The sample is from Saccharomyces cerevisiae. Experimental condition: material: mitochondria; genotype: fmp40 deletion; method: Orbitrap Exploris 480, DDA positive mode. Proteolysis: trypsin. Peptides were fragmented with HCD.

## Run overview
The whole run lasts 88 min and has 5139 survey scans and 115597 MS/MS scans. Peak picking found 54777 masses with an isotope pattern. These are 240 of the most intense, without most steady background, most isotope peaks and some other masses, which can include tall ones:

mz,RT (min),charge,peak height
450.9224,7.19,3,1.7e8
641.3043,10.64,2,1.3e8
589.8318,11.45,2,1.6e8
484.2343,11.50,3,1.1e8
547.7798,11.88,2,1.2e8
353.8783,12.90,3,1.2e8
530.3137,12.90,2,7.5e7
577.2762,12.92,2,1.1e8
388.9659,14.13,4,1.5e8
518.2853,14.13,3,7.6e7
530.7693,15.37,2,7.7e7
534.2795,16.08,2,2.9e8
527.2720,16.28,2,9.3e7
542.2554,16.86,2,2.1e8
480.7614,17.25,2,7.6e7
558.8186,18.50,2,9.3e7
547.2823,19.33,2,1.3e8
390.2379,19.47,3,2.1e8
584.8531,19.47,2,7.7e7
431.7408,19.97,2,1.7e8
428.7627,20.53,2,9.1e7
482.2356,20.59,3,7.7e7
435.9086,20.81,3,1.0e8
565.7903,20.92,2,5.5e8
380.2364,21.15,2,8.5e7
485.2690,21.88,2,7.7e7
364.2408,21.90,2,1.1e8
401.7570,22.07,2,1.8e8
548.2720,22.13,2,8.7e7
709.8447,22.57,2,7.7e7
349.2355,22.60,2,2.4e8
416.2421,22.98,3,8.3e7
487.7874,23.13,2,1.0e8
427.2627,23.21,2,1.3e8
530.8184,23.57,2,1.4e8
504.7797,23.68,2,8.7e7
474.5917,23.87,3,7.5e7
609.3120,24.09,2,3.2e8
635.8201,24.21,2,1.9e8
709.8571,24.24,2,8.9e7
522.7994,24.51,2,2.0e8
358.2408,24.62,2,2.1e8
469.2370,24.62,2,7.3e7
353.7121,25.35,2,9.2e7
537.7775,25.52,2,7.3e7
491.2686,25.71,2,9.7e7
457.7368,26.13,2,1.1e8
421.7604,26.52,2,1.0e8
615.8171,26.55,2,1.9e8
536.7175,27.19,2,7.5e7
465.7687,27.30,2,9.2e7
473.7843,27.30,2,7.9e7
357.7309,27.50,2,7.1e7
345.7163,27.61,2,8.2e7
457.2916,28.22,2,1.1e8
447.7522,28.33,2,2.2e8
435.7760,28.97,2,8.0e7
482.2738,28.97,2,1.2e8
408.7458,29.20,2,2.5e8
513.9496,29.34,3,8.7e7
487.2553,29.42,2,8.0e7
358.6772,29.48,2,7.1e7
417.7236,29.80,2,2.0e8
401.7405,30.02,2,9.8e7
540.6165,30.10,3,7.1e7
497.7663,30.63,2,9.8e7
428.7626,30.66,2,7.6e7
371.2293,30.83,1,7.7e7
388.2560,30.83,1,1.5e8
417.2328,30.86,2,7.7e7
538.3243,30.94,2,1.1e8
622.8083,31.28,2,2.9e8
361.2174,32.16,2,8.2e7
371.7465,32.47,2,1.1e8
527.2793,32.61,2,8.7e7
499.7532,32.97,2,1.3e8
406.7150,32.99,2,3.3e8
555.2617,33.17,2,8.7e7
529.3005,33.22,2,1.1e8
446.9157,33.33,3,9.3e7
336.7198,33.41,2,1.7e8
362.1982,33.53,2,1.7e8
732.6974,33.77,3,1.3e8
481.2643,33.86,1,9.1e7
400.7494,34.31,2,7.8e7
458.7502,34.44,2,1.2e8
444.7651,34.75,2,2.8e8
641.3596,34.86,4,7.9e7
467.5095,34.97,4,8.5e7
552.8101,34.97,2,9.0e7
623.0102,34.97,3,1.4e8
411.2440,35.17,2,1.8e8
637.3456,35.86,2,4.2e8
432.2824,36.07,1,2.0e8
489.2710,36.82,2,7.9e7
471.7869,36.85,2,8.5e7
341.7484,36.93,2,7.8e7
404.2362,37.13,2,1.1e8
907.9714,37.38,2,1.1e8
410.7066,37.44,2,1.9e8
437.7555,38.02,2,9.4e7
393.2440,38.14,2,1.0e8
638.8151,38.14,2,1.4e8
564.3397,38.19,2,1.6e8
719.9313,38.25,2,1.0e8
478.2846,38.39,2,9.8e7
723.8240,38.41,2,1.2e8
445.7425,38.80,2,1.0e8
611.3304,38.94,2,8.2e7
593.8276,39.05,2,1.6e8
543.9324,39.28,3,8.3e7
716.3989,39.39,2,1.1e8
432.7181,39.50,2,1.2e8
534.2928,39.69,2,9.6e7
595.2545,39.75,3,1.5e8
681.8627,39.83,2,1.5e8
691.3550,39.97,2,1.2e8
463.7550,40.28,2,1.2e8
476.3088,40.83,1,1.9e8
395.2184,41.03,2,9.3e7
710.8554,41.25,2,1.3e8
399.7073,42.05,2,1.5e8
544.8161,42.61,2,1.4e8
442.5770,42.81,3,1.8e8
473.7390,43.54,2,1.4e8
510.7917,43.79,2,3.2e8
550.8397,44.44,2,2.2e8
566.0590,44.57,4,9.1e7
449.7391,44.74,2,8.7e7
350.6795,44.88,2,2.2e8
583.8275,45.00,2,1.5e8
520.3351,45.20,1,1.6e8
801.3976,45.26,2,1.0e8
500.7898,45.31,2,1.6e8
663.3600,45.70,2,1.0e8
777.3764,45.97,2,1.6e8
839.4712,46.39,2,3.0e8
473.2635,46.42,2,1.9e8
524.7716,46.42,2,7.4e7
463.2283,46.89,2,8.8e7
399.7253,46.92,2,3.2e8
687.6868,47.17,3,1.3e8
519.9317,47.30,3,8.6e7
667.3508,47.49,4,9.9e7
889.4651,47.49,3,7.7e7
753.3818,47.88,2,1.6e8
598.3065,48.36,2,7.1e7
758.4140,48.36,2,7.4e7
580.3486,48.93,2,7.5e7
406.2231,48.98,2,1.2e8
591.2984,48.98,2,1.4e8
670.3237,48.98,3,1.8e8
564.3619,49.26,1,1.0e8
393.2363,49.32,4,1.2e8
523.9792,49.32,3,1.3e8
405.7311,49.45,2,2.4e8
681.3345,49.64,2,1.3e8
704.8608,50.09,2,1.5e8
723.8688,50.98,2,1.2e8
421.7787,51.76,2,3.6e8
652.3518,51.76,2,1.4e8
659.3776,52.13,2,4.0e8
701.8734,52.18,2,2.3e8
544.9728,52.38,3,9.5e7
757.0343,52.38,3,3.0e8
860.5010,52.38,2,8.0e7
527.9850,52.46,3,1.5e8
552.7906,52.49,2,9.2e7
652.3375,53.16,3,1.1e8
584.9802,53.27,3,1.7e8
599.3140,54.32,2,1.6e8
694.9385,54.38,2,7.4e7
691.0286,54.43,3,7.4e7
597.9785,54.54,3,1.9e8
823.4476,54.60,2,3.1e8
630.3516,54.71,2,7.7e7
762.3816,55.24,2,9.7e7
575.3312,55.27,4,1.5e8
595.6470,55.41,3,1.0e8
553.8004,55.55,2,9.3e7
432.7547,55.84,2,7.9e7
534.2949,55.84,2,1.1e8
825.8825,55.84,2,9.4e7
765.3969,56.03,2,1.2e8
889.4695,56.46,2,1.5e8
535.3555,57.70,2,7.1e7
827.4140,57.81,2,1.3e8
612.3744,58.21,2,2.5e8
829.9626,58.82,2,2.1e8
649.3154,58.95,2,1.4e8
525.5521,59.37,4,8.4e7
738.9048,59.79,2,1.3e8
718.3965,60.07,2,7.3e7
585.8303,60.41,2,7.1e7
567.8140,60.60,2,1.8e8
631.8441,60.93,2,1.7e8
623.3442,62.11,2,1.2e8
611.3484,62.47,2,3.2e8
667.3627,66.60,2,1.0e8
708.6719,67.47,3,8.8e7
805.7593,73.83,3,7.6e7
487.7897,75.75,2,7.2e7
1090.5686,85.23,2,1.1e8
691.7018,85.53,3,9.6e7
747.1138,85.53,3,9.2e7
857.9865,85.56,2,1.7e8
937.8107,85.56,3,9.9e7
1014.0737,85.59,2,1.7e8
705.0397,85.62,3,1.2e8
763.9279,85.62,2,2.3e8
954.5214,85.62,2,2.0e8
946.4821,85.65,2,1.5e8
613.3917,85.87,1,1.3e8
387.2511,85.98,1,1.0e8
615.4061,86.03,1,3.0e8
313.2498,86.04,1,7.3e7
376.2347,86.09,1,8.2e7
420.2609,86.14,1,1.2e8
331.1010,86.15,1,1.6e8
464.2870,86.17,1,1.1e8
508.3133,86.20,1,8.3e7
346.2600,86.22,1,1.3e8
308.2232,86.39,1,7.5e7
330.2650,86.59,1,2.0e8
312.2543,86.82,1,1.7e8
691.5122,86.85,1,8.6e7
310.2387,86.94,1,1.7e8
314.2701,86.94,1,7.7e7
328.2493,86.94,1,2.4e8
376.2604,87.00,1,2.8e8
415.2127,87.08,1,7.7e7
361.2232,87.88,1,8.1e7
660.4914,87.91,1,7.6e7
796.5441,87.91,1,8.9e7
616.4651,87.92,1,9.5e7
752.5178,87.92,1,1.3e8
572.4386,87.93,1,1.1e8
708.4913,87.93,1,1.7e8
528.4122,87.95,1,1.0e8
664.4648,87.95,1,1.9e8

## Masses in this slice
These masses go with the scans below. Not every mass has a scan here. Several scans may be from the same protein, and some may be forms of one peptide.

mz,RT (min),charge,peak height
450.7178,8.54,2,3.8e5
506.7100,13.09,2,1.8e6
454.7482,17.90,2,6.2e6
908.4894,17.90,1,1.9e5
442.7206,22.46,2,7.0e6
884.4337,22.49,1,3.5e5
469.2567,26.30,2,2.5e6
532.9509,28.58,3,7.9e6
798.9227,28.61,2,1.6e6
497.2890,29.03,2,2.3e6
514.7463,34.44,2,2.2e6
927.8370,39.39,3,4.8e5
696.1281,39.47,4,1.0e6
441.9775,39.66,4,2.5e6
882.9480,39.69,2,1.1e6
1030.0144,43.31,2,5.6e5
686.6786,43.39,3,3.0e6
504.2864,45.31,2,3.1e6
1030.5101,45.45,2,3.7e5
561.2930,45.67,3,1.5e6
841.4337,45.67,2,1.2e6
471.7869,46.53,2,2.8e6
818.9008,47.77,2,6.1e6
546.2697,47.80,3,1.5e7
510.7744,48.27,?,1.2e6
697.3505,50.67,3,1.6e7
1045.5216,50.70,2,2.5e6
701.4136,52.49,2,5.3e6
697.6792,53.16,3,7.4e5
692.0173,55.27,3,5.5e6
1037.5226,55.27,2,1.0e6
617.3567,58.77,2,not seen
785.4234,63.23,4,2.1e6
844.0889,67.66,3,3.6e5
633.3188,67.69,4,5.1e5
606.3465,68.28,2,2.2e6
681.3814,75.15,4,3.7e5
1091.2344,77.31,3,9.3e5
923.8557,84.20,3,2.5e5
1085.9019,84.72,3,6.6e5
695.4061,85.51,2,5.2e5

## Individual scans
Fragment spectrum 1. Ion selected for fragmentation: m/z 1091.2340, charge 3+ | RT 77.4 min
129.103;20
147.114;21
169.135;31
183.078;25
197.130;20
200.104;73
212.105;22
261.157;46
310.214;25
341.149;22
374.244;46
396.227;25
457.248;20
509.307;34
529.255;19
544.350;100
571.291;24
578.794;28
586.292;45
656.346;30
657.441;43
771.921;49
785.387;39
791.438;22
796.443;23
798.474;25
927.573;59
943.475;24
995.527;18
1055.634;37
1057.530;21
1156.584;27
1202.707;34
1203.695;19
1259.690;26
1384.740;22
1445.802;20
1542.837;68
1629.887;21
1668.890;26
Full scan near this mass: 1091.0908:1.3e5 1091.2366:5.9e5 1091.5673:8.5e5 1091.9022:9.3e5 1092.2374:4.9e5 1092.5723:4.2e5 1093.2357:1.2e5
Ion assignments: 129.10 y1-H2O+ | 147.11 y1+ | 169.14 internal PV-CO | 183.08 b2-NH3+ | 197.13 internal PV | 200.10 b2+ | 212.11 internal PN | 261.16 y2+ | 310.21 internal PVI | 341.15 internal PNE | 374.24 y3+ | 396.23 b4+ | 457.25 internal PVIM[Oxidation] | 509.31 b5+ | 544.35 y5+ | 571.29 internal PIM[Oxidation]NV | 586.29 internal PVIM[Oxidation]E | 656.35 b6+ | 657.44 y6+ | 771.92 y14++ | 785.39 b7+ | 927.57 y9+ | 995.53 b9+ | 1055.63 y10+ | 1202.71 y11+ | 1445.80 y13+ | 1542.84 y14+ | 1629.89 y15+
Best candidate: AQPVIM[Oxidation]EPIM[Oxidation]NVSVTSPNEFQGNVIGLLNK
Match probability: 99%
Next best: none
Protein: Elongation factor G, mitochondrial (MEF1, P25039)

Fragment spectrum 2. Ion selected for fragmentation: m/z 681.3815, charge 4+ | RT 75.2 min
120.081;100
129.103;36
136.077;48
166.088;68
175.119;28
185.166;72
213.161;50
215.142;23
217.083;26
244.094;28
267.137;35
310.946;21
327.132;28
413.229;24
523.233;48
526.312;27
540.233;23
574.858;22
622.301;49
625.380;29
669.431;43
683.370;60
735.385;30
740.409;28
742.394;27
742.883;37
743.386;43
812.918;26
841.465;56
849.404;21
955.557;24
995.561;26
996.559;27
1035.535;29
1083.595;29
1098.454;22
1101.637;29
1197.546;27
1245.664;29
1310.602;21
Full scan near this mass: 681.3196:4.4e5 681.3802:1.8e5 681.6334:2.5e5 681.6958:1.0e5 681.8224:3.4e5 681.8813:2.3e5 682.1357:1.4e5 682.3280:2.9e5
Ion assignments: 136.08 immonium Y | 175.12 y1+ | 327.13 internal PDN | 413.23 y3+ | 526.31 y4+ | 625.38 y5+ | 669.43 b6+ | 740.41 y6+ | 742.39 y12-H2O++ | 742.88 y12-NH3++ | 743.39 y12-NH3++ M+1 | 841.47 y7+ | 995.56 b9+ | 996.56 b9+ M+1 | 1245.66 y10+
Best candidate: KINISLPDNLIQQYQLTDVLTHR
Match probability: 90%
Next best: none
Protein: Sigma-like sequence protein 1, mitochondrial (SLS1, P42900)

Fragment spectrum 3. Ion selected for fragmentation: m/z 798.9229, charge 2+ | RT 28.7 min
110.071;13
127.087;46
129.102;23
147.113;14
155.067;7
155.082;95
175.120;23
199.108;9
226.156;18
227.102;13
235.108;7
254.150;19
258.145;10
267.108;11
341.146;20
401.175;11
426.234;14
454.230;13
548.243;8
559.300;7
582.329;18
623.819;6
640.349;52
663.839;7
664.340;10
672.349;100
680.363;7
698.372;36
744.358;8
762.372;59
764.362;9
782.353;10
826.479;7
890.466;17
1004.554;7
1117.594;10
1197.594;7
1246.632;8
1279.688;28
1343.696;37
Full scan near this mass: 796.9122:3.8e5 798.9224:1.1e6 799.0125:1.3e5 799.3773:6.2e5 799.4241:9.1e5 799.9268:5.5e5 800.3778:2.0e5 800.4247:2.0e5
Ion assignments: 127.09 a2+ | 129.10 y1-H2O+ | 147.11 y1+ | 155.08 b2+ | 199.11 internal PE-CO | 226.16 a3+ | 227.10 internal PE | 254.15 b3+ | 258.15 y2-H2O+ | 341.15 internal PEN | 454.23 internal PENL | 559.30 y9++ | 582.33 internal PENLK | 623.82 y10++ | 640.35 y11-CH4SO++ | 663.84 y11-NH3++ | 664.34 y11-NH3++ M+1 | 672.35 y11++ | 698.37 y6-CH4SO+ | 744.36 y6-H2O+ | 762.37 y6+ | 890.47 y7+ | 1117.59 y9+ | 1246.63 y10+ | 1279.69 y11-CH4SO+ | 1343.70 y11+
Best candidate: GPVPENLKPLM[Oxidation]EEK
Match probability: 99%
Next best: none
Protein: Elongation factor G, mitochondrial (MEF1, P25039)

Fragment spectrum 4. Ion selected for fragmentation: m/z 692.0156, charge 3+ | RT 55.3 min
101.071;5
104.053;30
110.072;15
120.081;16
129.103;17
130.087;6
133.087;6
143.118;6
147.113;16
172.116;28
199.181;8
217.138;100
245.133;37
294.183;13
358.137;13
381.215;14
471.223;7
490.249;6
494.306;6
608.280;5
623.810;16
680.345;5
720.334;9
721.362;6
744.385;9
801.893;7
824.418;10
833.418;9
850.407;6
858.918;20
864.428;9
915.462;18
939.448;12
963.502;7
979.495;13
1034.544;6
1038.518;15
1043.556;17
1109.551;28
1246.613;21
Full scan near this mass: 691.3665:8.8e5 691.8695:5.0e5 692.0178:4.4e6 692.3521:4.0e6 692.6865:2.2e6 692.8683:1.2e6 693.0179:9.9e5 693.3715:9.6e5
Ion assignments: 104.05 immonium M | 110.07 immonium H | 120.08 immonium F | 129.10 y1-H2O+ | 130.09 y1-NH3+ | 147.11 y1+ | 217.14 a2+ | 245.13 b2+ | 294.18 y2+ | 358.14 internal NDGA | 381.22 y3+ | 494.31 y4+ | 623.81 y11++ | 680.35 y12++ | 744.39 y14++ | 801.89 y15++ | 824.42 y7+ | 850.41 y16-NH3++ | 858.92 y16++ | 915.46 y17++ | 939.45 y8+ | 1038.52 y9+ | 1109.55 y10+ | 1246.61 y11+
Best candidate: MLINDGAIHAVDSNELSFK
Match probability: 99%
Next best: none
Protein: Elongation factor G, mitochondrial (MEF1, P25039)

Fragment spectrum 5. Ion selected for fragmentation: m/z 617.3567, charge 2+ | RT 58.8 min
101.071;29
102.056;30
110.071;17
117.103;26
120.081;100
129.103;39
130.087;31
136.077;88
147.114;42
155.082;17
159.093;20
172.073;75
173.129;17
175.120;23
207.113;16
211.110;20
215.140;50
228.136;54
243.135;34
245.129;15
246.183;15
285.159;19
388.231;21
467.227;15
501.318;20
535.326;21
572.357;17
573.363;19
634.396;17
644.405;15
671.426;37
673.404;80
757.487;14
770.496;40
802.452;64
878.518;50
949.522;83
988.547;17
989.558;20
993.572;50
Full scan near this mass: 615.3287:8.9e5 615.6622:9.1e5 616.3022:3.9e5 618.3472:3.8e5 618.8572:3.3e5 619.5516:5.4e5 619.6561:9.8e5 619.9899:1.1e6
Ion assignments: 101.07 immonium Q | 120.08 immonium F | 129.10 y1-H2O+ | 130.09 y1-NH3+ | 147.11 y1+ | 211.11 b2-NH3+ | 228.14 b2+ | 535.33 y5+ | 634.40 y6+ | 878.52 y8+ | 989.56 y9-NH3+
Best candidate: VQQPFVGLAFK
Match probability: 99%
Next best: none
Protein: Elongation factor G, mitochondrial (MEF1, P25039)

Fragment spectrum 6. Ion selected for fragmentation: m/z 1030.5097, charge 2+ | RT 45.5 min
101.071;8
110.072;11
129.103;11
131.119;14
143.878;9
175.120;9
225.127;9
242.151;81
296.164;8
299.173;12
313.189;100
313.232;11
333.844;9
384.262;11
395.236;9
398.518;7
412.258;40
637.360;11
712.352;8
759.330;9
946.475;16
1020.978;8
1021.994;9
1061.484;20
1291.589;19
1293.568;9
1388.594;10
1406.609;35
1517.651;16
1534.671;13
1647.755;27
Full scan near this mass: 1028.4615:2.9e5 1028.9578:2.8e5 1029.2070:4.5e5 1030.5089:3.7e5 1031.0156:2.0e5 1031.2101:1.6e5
Ion assignments: 101.07 immonium Q | 110.07 immonium H | 129.10 y1-H2O+ | 225.13 b2-NH3+ | 242.15 b2+ | 296.16 b3-NH3+ | 299.17 internal QAV | 313.19 b3+ | 384.26 a4+ | 395.24 b4-NH3+ | 412.26 b4+ | 637.36 y5+ | 759.33 y13-NH3++ | 946.48 y8+ | 1061.48 y9+ | 1291.59 y11+ | 1388.59 y12-H2O+ | 1406.61 y12+ | 1517.65 y13-NH3+ | 1534.67 y13+ | 1647.76 y14+
Best candidate: LQAVIQDTEN[Deamidated]GHDEFTLK as its M+1 isotope
Match probability: 80%
Next best: none
Protein: Elongation factor G, mitochondrial (MEF1, P25039), if the peptide is right

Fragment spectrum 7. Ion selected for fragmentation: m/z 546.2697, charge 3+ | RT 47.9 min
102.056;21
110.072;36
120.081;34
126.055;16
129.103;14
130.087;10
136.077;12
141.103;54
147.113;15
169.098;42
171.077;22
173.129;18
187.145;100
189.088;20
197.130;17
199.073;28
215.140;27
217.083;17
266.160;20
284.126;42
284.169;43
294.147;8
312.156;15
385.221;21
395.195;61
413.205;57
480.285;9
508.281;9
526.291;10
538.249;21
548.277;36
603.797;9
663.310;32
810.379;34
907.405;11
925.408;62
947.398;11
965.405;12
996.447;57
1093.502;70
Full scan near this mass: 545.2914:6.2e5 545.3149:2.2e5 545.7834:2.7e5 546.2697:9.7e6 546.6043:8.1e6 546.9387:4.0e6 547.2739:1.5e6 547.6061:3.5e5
Ion assignments: 102.06 a1+ | 110.07 immonium H | 120.08 immonium F | 129.10 y1-H2O+ | 130.09 y1-NH3+ | 136.08 immonium Y | 141.10 internal PA-CO | 147.11 y1+ | 169.10 internal PA | 187.15 internal IT-CO | 189.09 a2+ | 197.13 internal IT-H2O | 199.07 b2-H2O+ | 215.14 internal IT | 217.08 b2+ | 266.16 y2-H2O+ | 284.13 internal PAD | 284.17 y2+ | 312.16 b3-H2O+ | 385.22 y3+ | 413.21 b4-H2O+ | 526.29 b5-H2O+ | 538.25 y9-H2O++ | 548.28 y4+ | 603.80 y10++ | 663.31 y5+ | 810.38 y6+ | 907.41 y7-H2O+ | 925.41 y7+ | 996.45 y8+ | 1093.50 y9+
Best candidate: ESITIPADFDYTHK
Match probability: 99%
Next best: none
Protein: Elongation factor G, mitochondrial (MEF1, P25039)

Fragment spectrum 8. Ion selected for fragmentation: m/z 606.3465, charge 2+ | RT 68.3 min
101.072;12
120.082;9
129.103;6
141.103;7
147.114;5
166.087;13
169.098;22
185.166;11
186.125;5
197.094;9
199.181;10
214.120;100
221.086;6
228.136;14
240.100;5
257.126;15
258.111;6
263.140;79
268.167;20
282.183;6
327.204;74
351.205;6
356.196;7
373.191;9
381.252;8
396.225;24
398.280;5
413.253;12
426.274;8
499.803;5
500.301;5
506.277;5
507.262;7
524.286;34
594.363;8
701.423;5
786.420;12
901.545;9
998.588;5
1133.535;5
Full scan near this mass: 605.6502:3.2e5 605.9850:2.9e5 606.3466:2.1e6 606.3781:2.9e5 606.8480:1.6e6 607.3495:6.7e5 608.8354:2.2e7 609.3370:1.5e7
Ion assignments: 101.07 immonium Q | 120.08 immonium F | 141.10 internal PA-CO | 166.09 y1+ | 169.10 internal PA | 186.13 a2+ | 197.09 b2-NH3+ | 214.12 b2+ | 228.14 internal NL | 257.13 internal QQ | 263.14 y2+ | 268.17 internal VPA | 327.20 b3+ | 356.20 internal VQQ | 373.19 y3-H2O+ | 381.25 internal LVPA | 396.23 internal PAVQ | 398.28 a4+ | 426.27 b4+ | 524.29 internal PAVQQ | 594.36 b6+ | 786.42 y7+
Best candidate: VNLVPAVQQPF
Match probability: 99%
Next best: none
Protein: Elongation factor G, mitochondrial (MEF1, P25039)

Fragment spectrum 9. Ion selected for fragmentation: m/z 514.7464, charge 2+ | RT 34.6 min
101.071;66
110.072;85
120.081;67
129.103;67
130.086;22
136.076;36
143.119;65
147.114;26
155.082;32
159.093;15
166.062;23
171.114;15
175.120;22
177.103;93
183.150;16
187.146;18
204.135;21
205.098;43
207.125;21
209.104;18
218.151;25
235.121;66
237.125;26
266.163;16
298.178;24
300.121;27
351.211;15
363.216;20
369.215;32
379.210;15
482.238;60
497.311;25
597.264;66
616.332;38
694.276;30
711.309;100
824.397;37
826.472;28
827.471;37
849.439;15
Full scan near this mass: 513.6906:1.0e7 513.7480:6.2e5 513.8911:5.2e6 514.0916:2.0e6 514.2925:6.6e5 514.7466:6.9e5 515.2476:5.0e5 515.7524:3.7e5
Ion assignments: 120.08 immonium F | 136.08 immonium Y | 175.12 y1+ | 177.10 a2+ | 205.10 b2+ | 482.24 y4+ | 597.26 y5+ | 694.28 y6-NH3+ | 711.31 y6+ | 824.40 y7+
Best candidate: GFLNN[Deamidated]GSYR
Match probability: 99%
Next best: none
Protein: Sigma-like sequence protein 1, mitochondrial (SLS1, P42900)

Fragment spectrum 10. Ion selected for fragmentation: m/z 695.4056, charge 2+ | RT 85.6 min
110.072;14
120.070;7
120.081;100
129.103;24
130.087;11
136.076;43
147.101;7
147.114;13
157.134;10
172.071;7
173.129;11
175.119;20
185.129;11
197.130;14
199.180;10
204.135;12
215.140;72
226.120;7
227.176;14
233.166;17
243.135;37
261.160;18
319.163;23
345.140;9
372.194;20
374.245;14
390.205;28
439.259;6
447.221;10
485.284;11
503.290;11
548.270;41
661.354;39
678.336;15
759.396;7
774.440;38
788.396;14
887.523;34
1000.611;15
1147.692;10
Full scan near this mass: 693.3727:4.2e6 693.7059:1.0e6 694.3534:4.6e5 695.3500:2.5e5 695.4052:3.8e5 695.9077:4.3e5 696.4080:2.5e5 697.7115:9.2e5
Ion assignments: 120.08 immonium F | 129.10 y1-H2O+ | 130.09 y1-NH3+ | 147.11 y1+ | 199.18 internal LL-CO | 204.14 y2+ | 215.14 a2+ | 227.18 internal LL | 233.17 internal IF-CO | 243.14 b2+ | 261.16 internal IF | 319.16 y3+ | 345.14 internal TQN[Deamidated] | 372.19 b3-H2O+ | 374.25 internal IFL | 390.21 b3+ | 447.22 y4+ | 485.28 b4-H2O+ | 503.29 b4+ | 548.27 y5+ | 661.35 y6+ | 774.44 y7+ | 887.52 y8+ | 1000.61 y9+
Best candidate: EIFLLLITQN[Deamidated]GK
Match probability: 99%
Next best: none
Protein: Sigma-like sequence protein 1, mitochondrial (SLS1, P42900)

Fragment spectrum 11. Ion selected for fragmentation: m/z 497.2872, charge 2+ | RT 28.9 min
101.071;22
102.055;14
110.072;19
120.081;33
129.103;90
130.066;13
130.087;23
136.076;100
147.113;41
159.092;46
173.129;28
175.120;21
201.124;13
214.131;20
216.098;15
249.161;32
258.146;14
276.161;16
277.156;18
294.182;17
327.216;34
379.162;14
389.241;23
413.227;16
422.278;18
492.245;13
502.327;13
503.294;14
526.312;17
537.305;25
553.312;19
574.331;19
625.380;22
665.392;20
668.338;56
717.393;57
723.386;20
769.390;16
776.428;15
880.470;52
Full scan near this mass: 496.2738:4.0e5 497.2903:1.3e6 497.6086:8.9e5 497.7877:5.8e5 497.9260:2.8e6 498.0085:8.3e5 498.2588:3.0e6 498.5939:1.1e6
Ion assignments: 101.07 immonium Q | 102.06 immonium E | 129.10 y1-H2O+ | 130.09 y1-NH3+ | 136.08 immonium Y | 147.11 y1+ | 173.13 a2+ | 201.12 b2+ | 258.15 y2-H2O+ | 276.16 y2+ | 379.16 internal SQY | 389.24 y3+ | 492.25 b4+ | 502.33 y4+ | 665.39 y5+ | 776.43 y6-NH3+ | 880.47 y7+
Best candidate: LSQYIIEK
Match probability: 99%
Next best: none
Protein: Sigma-like sequence protein 1, mitochondrial (SLS1, P42900)
Likely co-fragmented peptide: GRIPEDTWDFKK, charge 3, m/z 497.93; its peaks: 214.13 b2+ | 327.22 b3+ | 422.28 y3+ | 537.31 y4+ | 553.31 b5+ | 668.34 b6+ | 723.39 y5+ | 769.39 b7+

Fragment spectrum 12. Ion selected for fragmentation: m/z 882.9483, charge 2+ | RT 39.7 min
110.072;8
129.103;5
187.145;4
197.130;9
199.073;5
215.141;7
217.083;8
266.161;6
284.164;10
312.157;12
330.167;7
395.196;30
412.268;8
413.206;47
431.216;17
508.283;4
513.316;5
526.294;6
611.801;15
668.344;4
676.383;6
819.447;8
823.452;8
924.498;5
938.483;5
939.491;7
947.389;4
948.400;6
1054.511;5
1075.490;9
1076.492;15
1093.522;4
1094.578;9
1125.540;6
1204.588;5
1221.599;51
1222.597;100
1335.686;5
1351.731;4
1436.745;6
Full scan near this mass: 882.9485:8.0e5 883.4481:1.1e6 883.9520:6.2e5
Relative to scan 7, this peptide measures about 128.09 Da heavier. Shared peaks include that scan's b2+. Shifted by that mass: that scan's y2+ to 412.27 (y3+ here), y3+ to 513.32 (y4+ here), y4+ to 676.38 (y5+ here), y6+ to 938.48 (y7+ here), y9+ to 1221.60 (y10+ here).
Ion assignments: 110.07 immonium H | 129.10 y1-H2O+ | 199.07 b2-H2O+ | 217.08 b2+ | 312.16 b3-H2O+ | 330.17 b3+ | 412.27 y3+ | 413.21 b4-H2O+ | 431.22 b4+ | 513.32 y4+ | 526.29 b5-H2O+ | 676.38 y5+ | 938.48 y7+ | 1221.60 y10+
Best candidate: ESITIPADFDYTHKK
Match probability: 98%
Next best: none
Protein: Elongation factor G, mitochondrial (MEF1, P25039)

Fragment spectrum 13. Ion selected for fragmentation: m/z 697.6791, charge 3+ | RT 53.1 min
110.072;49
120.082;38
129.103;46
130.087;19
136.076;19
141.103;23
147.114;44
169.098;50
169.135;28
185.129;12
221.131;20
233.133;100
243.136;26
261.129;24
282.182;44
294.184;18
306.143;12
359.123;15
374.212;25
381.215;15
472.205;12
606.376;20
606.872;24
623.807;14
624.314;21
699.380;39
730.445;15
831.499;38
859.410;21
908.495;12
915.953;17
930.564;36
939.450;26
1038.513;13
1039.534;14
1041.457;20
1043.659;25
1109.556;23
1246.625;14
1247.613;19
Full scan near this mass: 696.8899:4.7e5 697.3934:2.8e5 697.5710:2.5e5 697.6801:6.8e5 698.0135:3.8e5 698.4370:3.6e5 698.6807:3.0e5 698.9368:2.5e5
Compared with scan 4, the neutral mass is about 16.99 Da heavier. Shared peaks include that scan's y1+, y2+, y3+, y8+, y9+, y10+, y11+ and y11++.
Ion assignments: 110.07 immonium H | 120.08 immonium F | 129.10 y1-H2O+ | 130.09 y1-NH3+ | 147.11 y1+ | 185.13 internal AI | 233.13 a2+ | 243.14 internal EL | 261.13 b2+ | 294.18 y2+ | 359.12 internal N[Deamidated]DGA | 374.21 b3+ | 381.22 y3+ | 623.81 y11++ | 624.31 y11++ M+1 | 859.41 y16++ | 915.95 y17++ | 939.45 y8+ | 1038.51 y9+ | 1109.56 y10+ | 1246.63 y11+
Best candidate: M[Oxidation]LIN[Deamidated]DGAIHAVDSNELSFK
Match probability: 90%
Next best: none
Protein: Elongation factor G, mitochondrial (MEF1, P25039)

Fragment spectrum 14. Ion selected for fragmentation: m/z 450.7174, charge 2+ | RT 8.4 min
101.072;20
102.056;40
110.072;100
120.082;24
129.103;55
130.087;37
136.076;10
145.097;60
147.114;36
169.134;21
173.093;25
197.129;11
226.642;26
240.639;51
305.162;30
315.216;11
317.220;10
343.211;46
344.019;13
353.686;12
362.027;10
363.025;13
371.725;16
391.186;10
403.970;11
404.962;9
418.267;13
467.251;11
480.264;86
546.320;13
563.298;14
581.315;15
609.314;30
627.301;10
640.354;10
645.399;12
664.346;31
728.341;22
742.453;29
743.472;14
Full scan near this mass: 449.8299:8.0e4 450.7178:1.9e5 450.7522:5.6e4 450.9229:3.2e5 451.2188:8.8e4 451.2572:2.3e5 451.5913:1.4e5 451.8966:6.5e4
Ion assignments: 120.08 immonium F | 145.10 a2+ | 173.09 b2+ | 305.16 y2-NH3+ | 391.19 y7-H2O++ | 480.26 y4+ | 563.30 y5-CH4SO+ | 627.30 y5+ | 664.35 y6-CH4SO+ | 728.34 y6+
Best candidate: TATM[Oxidation]SAFR
Match probability: 90%
Next best: none
Protein: Elongation factor G, mitochondrial (MEF1, P25039)
Likely co-fragmented peptide: RSVHEPVQTGLK, charge 3, m/z 450.92; its peaks: 147.11 y1+ | 317.22 y3+ | 343.21 b3+ | 418.27 y4+ | 609.31 b5+

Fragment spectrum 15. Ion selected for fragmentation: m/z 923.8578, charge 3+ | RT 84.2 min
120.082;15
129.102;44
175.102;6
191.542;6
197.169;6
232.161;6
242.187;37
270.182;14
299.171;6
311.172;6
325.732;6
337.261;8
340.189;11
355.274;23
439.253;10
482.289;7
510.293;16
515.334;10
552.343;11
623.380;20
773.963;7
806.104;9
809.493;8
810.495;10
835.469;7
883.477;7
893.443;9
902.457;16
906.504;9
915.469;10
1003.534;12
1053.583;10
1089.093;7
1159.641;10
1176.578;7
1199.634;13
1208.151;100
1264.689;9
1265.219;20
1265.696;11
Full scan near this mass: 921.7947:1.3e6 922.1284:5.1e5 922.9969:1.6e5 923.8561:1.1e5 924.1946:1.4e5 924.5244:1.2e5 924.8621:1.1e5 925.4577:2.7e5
Ion assignments: nothing assigned
Best candidate: unknown

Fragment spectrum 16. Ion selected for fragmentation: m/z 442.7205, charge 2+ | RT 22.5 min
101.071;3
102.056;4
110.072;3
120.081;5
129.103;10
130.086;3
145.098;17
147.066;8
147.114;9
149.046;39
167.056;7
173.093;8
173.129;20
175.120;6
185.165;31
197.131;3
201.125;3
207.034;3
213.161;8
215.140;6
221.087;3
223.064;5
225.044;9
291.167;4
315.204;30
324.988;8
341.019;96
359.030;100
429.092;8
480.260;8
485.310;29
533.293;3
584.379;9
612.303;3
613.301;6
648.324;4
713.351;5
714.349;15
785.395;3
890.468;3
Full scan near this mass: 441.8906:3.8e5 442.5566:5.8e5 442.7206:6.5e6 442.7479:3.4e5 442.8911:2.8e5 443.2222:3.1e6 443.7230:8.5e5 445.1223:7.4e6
Ion assignments: 120.08 immonium F | 145.10 a2+ | 173.09 b2+ | 175.12 y1+ | 480.26 y4+
Best candidate: TATMSAFR
Match probability: 90%
Next best: none
Protein: Elongation factor G, mitochondrial (MEF1, P25039)

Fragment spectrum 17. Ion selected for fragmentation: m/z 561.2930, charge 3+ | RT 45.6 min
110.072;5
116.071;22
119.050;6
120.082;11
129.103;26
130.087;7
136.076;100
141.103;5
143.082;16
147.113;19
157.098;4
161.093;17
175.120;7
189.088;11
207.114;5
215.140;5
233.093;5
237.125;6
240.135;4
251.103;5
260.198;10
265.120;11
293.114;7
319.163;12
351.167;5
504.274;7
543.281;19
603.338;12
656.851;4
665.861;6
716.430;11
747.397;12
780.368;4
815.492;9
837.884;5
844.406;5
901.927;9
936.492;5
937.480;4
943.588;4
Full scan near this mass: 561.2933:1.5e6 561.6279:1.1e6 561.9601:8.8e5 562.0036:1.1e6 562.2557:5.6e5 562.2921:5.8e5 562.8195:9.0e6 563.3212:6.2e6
Ion assignments: 129.10 y1-H2O+ | 130.09 y1-NH3+ | 136.08 immonium Y | 147.11 y1+ | 161.09 a2+ | 189.09 b2+ | 237.13 internal TY-CO | 260.20 y2+ | 265.12 internal TY | 293.11 internal YE | 504.27 y4+ | 603.34 y5+ | 656.85 y11-H2O++ | 665.86 y11++ | 716.43 y6+ | 747.40 y12++ | 815.49 y7+ | 943.59 y8+
Best candidate: STYEEEKVLVDEIK
Match probability: 99%
Next best: none
Protein: Elongation factor G, mitochondrial (MEF1, P25039)

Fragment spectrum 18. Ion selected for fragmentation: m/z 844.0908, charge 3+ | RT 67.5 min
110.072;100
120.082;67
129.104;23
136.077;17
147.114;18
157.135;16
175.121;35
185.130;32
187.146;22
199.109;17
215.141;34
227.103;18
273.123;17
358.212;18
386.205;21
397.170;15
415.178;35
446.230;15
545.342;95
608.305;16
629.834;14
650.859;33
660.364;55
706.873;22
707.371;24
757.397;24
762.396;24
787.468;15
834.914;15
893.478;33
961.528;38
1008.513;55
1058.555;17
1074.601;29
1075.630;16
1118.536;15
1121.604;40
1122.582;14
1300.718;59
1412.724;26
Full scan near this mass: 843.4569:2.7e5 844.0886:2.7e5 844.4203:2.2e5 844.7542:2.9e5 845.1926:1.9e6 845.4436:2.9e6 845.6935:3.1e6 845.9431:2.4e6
Ion assignments: 110.07 immonium H | 120.08 immonium F | 136.08 immonium Y | 175.12 y1+ | 187.15 internal TI-CO | 199.11 internal TP | 215.14 internal TI | 386.21 y3-NH3+ | 397.17 b3-H2O+ | 415.18 b3+ | 608.31 b10++ | 629.83 y10++ | 706.87 y12++ | 707.37 y12++ M+1 | 757.40 y13++ | 893.48 y7+ | 1008.51 y8+ | 1058.56 y18++ | 1118.54 b9+ | 1121.60 y9+ | 1412.72 y12+
Best candidate: NYHFNLIDTPGHIDFTIEVER
Match probability: 90%
Next best: none
Protein: Elongation factor G, mitochondrial (MEF1, P25039)

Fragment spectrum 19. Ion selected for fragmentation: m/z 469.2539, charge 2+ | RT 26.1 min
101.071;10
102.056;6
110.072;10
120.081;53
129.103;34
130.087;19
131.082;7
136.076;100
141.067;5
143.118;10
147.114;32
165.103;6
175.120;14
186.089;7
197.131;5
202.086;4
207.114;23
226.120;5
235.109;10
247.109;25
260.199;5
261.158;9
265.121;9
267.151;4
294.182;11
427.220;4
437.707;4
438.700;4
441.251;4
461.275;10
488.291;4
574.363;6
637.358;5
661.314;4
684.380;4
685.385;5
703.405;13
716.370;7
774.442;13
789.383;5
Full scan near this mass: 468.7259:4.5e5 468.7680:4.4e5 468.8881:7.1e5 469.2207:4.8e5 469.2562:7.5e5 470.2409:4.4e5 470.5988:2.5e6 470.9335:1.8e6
Ion assignments: 102.06 immonium E | 129.10 y1-H2O+ | 130.09 y1-NH3+ | 136.08 immonium Y | 147.11 y1+ | 207.11 a2+ | 235.11 b2+ | 261.16 y2+ | 461.28 y4+ | 574.36 y5+ | 703.41 y6+ | 774.44 y7+
Best candidate: YAEISLNK
Match probability: 99%
Next best: none
Protein: Sigma-like sequence protein 1, mitochondrial (SLS1, P42900)

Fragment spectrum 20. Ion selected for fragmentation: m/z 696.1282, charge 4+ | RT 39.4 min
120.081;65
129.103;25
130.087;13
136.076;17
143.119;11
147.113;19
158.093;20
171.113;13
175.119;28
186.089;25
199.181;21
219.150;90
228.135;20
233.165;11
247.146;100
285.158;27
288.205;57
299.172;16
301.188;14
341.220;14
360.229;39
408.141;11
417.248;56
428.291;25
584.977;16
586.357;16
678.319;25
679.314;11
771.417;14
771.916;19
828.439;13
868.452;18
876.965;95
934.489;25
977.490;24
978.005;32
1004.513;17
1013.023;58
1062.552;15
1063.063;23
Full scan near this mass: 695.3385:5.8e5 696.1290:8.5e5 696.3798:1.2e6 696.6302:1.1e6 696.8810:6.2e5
Ion assignments: 120.08 immonium F | 129.10 y1-H2O+ | 130.09 y1-NH3+ | 143.12 internal AV-CO | 147.11 y1+ | 158.09 internal NA-CO | 171.11 internal AV | 186.09 internal NA | 219.15 a2+ | 228.14 internal LN | 247.15 b2+ | 285.16 internal NAV | 299.17 internal LNA | 341.22 y7-H2O++ | 360.23 b3+ | 428.29 y4+ | 584.98 y16+++ | 586.36 y6+ | 679.31 internal PNTTQH | 771.42 y14++ | 771.92 y14++ M+1 | 828.44 y15++ | 868.45 y16-NH3++ | 876.97 y16++ | 977.49 y18++ | 1004.51 y19-NH3++ | 1013.02 y19++ | 1062.55 y20++
Best candidate: VFLLNAVASNPNTTQHHHTIASPALK
Match probability: 90%
Next best: none
Protein: Sigma-like sequence protein 1, mitochondrial (SLS1, P42900)

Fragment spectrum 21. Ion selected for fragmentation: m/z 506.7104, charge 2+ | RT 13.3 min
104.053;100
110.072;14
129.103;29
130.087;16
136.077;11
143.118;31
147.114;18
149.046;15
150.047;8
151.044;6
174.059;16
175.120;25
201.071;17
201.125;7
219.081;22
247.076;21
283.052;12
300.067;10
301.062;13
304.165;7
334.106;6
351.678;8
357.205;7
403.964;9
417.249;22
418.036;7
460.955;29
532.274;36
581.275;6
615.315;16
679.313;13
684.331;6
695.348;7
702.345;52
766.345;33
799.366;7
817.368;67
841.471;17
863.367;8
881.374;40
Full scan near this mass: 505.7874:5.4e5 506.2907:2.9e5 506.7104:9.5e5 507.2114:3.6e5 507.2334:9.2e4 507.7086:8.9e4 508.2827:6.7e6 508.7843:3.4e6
Ion assignments: 104.05 immonium M | 175.12 y1+ | 219.08 a2+ | 247.08 b2+ | 304.17 y2+ | 334.11 b3+ | 417.25 y3+ | 532.27 y4+ | 615.32 y5-CH4SO+ | 679.31 y5+ | 702.35 y6-CH4SO+ | 766.35 y6+ | 863.37 y7-H2O+ | 881.37 y7+
Best candidate: MDSM[Oxidation]DLER
Match probability: 99%
Next best: none
Protein: Elongation factor G, mitochondrial (MEF1, P25039)

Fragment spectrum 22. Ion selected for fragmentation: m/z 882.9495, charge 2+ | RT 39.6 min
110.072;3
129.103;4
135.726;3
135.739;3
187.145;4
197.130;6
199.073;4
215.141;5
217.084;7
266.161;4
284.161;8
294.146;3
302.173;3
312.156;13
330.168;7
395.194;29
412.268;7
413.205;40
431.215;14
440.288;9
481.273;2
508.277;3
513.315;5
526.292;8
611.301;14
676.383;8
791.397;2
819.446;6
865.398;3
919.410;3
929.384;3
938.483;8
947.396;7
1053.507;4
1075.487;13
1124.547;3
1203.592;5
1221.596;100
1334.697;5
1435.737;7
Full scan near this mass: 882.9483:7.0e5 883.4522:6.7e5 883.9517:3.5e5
The same precursor as scan 12 and at about the same time. The peaks in common include that scan's b2+, b3+, b4+, y3+, y4+, y5+, y7+ and y10+.
Ion assignments: 110.07 immonium H | 129.10 y1-H2O+ | 187.15 internal IT-CO | 197.13 internal IT-H2O | 199.07 b2-H2O+ | 215.14 internal IT | 217.08 b2+ | 266.16 internal HK | 302.17 a3+ | 312.16 b3-H2O+ | 330.17 b3+ | 412.27 y3+ | 413.21 b4-H2O+ | 431.22 b4+ | 513.32 y4+ | 526.29 b5-H2O+ | 611.30 y10++ | 676.38 y5+ | 938.48 y7+ | 1053.51 y8+ | 1124.55 y9+ | 1203.59 y10-H2O+ | 1221.60 y10+ | 1334.70 y11+ | 1435.74 y12+
Best candidate: ESITIPADFDYTHKK
Match probability: 99%
Next best: none
Protein: Elongation factor G, mitochondrial (MEF1, P25039)

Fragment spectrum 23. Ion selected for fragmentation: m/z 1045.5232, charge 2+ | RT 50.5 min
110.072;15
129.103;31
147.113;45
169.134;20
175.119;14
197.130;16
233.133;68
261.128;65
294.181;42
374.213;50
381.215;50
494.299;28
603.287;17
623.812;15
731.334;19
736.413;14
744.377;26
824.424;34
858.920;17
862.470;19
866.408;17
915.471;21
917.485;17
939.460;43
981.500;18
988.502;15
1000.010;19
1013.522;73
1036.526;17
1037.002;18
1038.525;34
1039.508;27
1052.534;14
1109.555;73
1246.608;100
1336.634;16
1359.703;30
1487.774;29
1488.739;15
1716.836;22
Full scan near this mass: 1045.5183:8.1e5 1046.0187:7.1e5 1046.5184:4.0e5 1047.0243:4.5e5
Against scan 13, the neutral mass is about 0.98 Da lighter. Recurring here: that scan's y1+, y2+, y3+, y8+, y9+, y10+, y11+ and y11++. Shifted by that mass, divided by the ion's charge: scan 13's y16++ to 858.92, y17++ to 915.47.
Ion assignments: 110.07 immonium H | 129.10 y1-H2O+ | 147.11 y1+ | 197.13 b2-CH4SO+ | 233.13 a2+ | 261.13 b2+ | 294.18 y2+ | 374.21 b3+ | 381.22 y3+ | 494.30 y4+ | 603.29 b5+ | 623.81 y11++ | 731.33 b7+ | 744.38 y14++ | 824.42 y7+ | 858.92 y16++ | 915.47 y17++ | 939.46 y8+ | 981.50 b9+ | 1013.52 precursor-CH4SO++ | 1036.53 precursor-H2O++ | 1037.00 precursor-NH3++ | 1038.53 y9+ | 1052.53 b10+ | 1109.56 y10+ | 1246.61 y11+ | 1336.63 b13-NH3+ | 1359.70 y12+ | 1487.77 y14+ | 1716.84 y16+
Best candidate: M[Oxidation]LINDGAIHAVDSNELSFK
Match probability: 99%
Next best: none
Protein: Elongation factor G, mitochondrial (MEF1, P25039)

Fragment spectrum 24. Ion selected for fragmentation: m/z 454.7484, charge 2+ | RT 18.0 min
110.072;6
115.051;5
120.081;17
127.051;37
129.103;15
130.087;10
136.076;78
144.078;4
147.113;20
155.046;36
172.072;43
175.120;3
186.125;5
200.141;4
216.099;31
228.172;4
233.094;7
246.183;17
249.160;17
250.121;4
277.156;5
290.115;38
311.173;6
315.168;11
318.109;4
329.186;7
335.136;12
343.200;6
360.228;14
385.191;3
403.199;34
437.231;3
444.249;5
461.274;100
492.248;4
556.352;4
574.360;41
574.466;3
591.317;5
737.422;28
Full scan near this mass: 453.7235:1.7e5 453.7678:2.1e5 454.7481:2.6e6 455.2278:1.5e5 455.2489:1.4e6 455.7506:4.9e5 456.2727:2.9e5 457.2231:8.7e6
Ion assignments: 129.10 y1-H2O+ | 130.09 y1-NH3+ | 136.08 immonium Y | 144.08 a2+ | 147.11 y1+ | 155.05 b2-NH3+ | 172.07 b2+ | 216.10 internal TN | 228.17 y2-H2O+ | 246.18 y2+ | 249.16 internal YI-CO | 277.16 internal YI | 311.17 internal ITN-H2O | 315.17 internal TNV | 318.11 b3-NH3+ | 329.19 internal ITN | 335.14 b3+ | 343.20 y3-NH3+ | 360.23 y3+ | 444.25 y4-NH3+ | 461.27 y4+ | 492.25 internal NYIT | 556.35 y5-H2O+ | 574.36 y5+ | 737.42 y6+
Best candidate: GNYITNVK
Match probability: 99%
Next best: none
Protein: Elongation factor G, mitochondrial (MEF1, P25039)

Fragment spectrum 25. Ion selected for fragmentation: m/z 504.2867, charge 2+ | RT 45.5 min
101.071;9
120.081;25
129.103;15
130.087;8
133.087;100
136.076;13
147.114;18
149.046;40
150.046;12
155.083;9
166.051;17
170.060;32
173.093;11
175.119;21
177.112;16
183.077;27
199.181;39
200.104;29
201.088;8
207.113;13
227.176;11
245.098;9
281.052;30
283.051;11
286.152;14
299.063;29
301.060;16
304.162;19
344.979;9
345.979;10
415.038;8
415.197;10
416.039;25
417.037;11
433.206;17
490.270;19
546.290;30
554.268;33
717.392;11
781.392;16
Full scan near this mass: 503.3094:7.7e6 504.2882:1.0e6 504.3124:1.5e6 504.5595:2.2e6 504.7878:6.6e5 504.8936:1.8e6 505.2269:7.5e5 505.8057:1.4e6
Ion assignments: 129.10 y1-H2O+ | 130.09 y1-NH3+ | 136.08 immonium Y | 147.11 y1+ | 199.18 a2+ | 227.18 b2+ | 554.27 y4+ | 717.39 y6-CH4SO+ | 781.39 y6+
Best candidate: LLNLPM[Oxidation]YK
Match probability: 90%
Next best: none
Protein: Sigma-like sequence protein 1, mitochondrial (SLS1, P42900)

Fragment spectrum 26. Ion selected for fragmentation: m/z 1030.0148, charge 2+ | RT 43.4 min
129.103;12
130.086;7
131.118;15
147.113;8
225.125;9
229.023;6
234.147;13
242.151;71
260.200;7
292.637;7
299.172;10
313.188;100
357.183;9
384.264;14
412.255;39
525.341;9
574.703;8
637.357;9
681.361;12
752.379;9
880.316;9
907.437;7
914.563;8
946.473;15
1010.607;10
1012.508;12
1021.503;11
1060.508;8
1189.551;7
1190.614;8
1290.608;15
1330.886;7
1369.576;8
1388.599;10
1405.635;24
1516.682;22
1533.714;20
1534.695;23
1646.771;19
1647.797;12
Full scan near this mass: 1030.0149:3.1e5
Ion assignments: 129.10 y1-H2O+ | 130.09 y1-NH3+ | 147.11 y1+ | 225.13 b2-NH3+ | 242.15 b2+ | 260.20 y2+ | 299.17 internal QAV | 313.19 b3+ | 384.26 a4+ | 412.26 b4+ | 525.34 b5+ | 637.36 y5+ | 752.38 y6+ | 946.47 y8+ | 1060.51 y9+ | 1189.55 y10+ | 1290.61 y11+ | 1388.60 y12-NH3+ | 1405.64 y12+ | 1646.77 y14+
Best candidate: LQAVIQDTENGHDEFTLK as its M+1 isotope
Match probability: 99%
Next best: none
Protein: Elongation factor G, mitochondrial (MEF1, P25039)

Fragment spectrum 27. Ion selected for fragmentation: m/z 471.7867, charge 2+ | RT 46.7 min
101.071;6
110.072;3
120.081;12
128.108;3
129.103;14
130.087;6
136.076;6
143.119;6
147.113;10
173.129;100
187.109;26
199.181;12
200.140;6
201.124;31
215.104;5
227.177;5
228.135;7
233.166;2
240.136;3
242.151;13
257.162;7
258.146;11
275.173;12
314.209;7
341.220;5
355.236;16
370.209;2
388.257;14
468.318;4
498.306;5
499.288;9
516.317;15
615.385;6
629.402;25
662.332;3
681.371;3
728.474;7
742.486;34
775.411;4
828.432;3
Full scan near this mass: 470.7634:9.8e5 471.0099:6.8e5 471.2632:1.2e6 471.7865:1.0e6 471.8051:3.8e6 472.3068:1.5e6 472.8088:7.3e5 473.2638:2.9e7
Ion assignments: 101.07 immonium Q | 129.10 y1-H2O+ | 130.09 y1-NH3+ | 147.11 y1+ | 187.11 a2+ | 215.10 b2+ | 257.16 y2-H2O+ | 258.15 y2-NH3+ | 275.17 y2+ | 341.22 internal INL | 355.24 internal LIQ | 388.26 y3+ | 615.39 y5+ | 728.47 y6+
Best candidate: DVINLIQK
Match probability: 99%
Next best: none
Protein: Sigma-like sequence protein 1, mitochondrial (SLS1, P42900)
Likely co-fragmented peptide: SLLIQLQK, charge 2, m/z 471.80; its peaks: 201.12 b2+ | 314.21 b3+ | 516.32 y4+ | 629.40 y5+ | 742.49 y6+

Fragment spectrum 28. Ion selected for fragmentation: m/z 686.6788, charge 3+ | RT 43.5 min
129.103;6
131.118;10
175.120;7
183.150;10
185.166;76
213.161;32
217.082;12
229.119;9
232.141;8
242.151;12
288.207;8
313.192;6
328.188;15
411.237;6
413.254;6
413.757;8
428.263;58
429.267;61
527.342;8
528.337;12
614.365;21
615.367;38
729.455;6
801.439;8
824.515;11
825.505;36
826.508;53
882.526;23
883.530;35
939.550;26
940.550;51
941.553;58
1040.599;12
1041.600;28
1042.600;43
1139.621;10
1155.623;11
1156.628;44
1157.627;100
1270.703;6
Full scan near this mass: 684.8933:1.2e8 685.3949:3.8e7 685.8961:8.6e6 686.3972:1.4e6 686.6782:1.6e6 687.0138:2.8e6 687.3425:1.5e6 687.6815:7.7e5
Ion assignments: 129.10 y1-H2O+ | 242.15 b2+ | 313.19 b3+
Best candidate: LQAVIQDTENGHDEFTLK
Match probability: 60%
Next best: none
Protein: Elongation factor G, mitochondrial (MEF1, P25039), if the peptide is right

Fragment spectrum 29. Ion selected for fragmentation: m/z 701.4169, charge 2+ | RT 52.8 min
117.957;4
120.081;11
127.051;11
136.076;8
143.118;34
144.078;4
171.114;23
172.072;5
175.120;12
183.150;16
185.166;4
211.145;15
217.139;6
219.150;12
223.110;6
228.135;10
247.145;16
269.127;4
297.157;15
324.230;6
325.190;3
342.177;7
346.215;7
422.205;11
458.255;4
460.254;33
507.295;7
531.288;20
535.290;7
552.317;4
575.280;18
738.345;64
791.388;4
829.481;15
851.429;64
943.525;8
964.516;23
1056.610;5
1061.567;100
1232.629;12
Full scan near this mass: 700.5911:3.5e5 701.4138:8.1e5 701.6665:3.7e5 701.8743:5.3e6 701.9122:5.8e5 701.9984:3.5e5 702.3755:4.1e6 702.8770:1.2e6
Ion assignments: 120.08 immonium F | 219.15 a2+ | 247.15 b2+ | 346.22 b3+ | 829.48 y8+ | 943.53 y9+ | 1056.61 y10+
Best candidate: FVVLNPTQSGLVK
Match probability: 90%
Next best: none
Protein: Sigma-like sequence protein 1, mitochondrial (SLS1, P42900)
Likely co-fragmented peptide: GLGNPLLYDGVER, charge 2, m/z 701.87; its peaks: 171.11 b2+ | 175.12 y1+ | 228.14 b3+ | 342.18 b4+ | 460.25 y4+ | 552.32 b6+ | 575.28 y5+ | 738.35 y6+ | 851.43 y7+ | 964.52 y8+ | 1061.57 y9+ | 1232.63 y11+

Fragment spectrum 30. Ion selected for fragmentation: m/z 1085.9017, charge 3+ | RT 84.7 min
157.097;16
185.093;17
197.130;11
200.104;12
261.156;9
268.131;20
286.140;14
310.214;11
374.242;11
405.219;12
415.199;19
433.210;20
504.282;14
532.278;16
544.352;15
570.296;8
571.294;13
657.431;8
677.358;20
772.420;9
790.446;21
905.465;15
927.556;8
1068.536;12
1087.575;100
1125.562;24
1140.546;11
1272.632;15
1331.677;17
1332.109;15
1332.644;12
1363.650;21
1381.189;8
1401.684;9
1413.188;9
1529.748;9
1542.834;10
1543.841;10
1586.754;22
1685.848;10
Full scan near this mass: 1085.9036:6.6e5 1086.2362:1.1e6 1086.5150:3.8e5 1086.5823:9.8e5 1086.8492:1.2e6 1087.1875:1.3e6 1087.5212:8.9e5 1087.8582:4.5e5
Ion assignments: 200.10 b2+ | 261.16 y2+ | 374.24 y3+ | 544.35 y5+ | 657.43 y6+ | 927.56 y9+ | 1542.83 y14+ | 1543.84 y14+ M+1
Best candidate: AQPVIM[Oxidation]EPIMNVSVTSPNEFQGNVIGLLNK
Match probability: 35%
Next best: AQPVIMEPIM[Oxidation]NVSVTSPNEFQGNVIGLLNK, probability 25%
Protein: Elongation factor G, mitochondrial (MEF1, P25039), if the peptide is right
Likely co-fragmented peptide: SPTFVGDLTM[Oxidation]AHEGIVGGAEFGYDISAGSISR, charge 3, m/z 1086.52; its peaks: 185.09 b2+ | 286.14 b3+ | 433.21 b4+ | 532.28 b5+ | 677.36 y7+ | 790.45 y8+ | 1068.54 y10+ | 1125.56 y11+ | 1272.63 y12+ | 1586.75 y16+

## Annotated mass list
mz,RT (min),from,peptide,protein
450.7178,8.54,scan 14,TATM[Oxidation]SAFR,MEF1
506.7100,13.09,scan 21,MDSM[Oxidation]DLER,MEF1
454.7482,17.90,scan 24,GNYITNVK,MEF1
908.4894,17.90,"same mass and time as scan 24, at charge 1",GNYITNVK,MEF1
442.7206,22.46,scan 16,TATMSAFR,MEF1
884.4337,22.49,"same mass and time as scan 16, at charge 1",TATMSAFR,MEF1
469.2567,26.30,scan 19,YAEISLNK,SLS1
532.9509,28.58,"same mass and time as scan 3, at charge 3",GPVPENLKPLM[Oxidation]EEK,MEF1
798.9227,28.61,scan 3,GPVPENLKPLM[Oxidation]EEK,MEF1
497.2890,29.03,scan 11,LSQYIIEK,SLS1
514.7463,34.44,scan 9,GFLNN[Deamidated]GSYR,SLS1
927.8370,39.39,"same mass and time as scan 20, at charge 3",VFLLNAVASNPNTTQHHHTIASPALK,SLS1
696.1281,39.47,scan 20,VFLLNAVASNPNTTQHHHTIASPALK,SLS1
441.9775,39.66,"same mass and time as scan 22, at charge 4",ESITIPADFDYTHKK,MEF1
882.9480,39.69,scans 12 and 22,ESITIPADFDYTHKK,MEF1
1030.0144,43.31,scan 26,LQAVIQDTENGHDEFTLK as its M+1 isotope,MEF1
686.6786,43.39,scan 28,LQAVIQDTENGHDEFTLK (uncertain),"MEF1, if the peptide is right"
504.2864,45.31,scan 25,LLNLPM[Oxidation]YK,SLS1
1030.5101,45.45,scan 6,LQAVIQDTEN[Deamidated]GHDEFTLK as its M+1 isotope (uncertain),"MEF1, if the peptide is right"
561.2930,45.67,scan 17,STYEEEKVLVDEIK,MEF1
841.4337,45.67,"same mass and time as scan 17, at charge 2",STYEEEKVLVDEIK,MEF1
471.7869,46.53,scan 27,DVINLIQK,SLS1
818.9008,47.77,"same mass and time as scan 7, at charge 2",ESITIPADFDYTHK,MEF1
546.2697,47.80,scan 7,ESITIPADFDYTHK,MEF1
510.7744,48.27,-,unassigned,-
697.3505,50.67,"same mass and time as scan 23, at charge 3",M[Oxidation]LINDGAIHAVDSNELSFK,MEF1
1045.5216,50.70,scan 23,M[Oxidation]LINDGAIHAVDSNELSFK,MEF1
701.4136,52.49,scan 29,FVVLNPTQSGLVK,SLS1
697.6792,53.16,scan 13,M[Oxidation]LIN[Deamidated]DGAIHAVDSNELSFK,MEF1
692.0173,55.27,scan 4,MLINDGAIHAVDSNELSFK,MEF1
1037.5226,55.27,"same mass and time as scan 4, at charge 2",MLINDGAIHAVDSNELSFK,MEF1
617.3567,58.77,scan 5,VQQPFVGLAFK,MEF1
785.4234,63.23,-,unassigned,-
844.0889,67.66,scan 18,NYHFNLIDTPGHIDFTIEVER,MEF1
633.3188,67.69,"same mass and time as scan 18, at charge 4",NYHFNLIDTPGHIDFTIEVER,MEF1
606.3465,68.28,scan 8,VNLVPAVQQPF,MEF1
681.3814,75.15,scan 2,KINISLPDNLIQQYQLTDVLTHR,SLS1
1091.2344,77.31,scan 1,AQPVIM[Oxidation]EPIM[Oxidation]NVSVTSPNEFQGNVIGLLNK,MEF1
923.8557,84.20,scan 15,unassigned,-
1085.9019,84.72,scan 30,AQPVIM[Oxidation]EPIMNVSVTSPNEFQGNVIGLLNK (only a guess),"MEF1, if the peptide is right"
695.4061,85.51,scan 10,EIFLLLITQN[Deamidated]GK,SLS1

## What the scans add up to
- Scans 1, 3, 4, 5, 7, 8, 12, 13, 14, 16, 17, 18, 21, 22, 23, 24 and 26: 13 peptides of Elongation factor G, mitochondrial (MEF1, P25039). These scans cover residues 43-56, 113-120, 141-161, 264-277, 365-381, 403-410, 547-561, 628-654 and 660-707 of its 761 residues. Scans 6, 28 and 30 may belong here too.
- Scans 2, 9, 10, 11, 19, 20, 25, 27 and 29: 9 peptides of Sigma-like sequence protein 1, mitochondrial (SLS1, P42900). These scans cover residues 37-49, 149-156, 186-197, 229-236, 256-263, 293-318, 423-430, 563-585 and 611-619 of its 643 residues.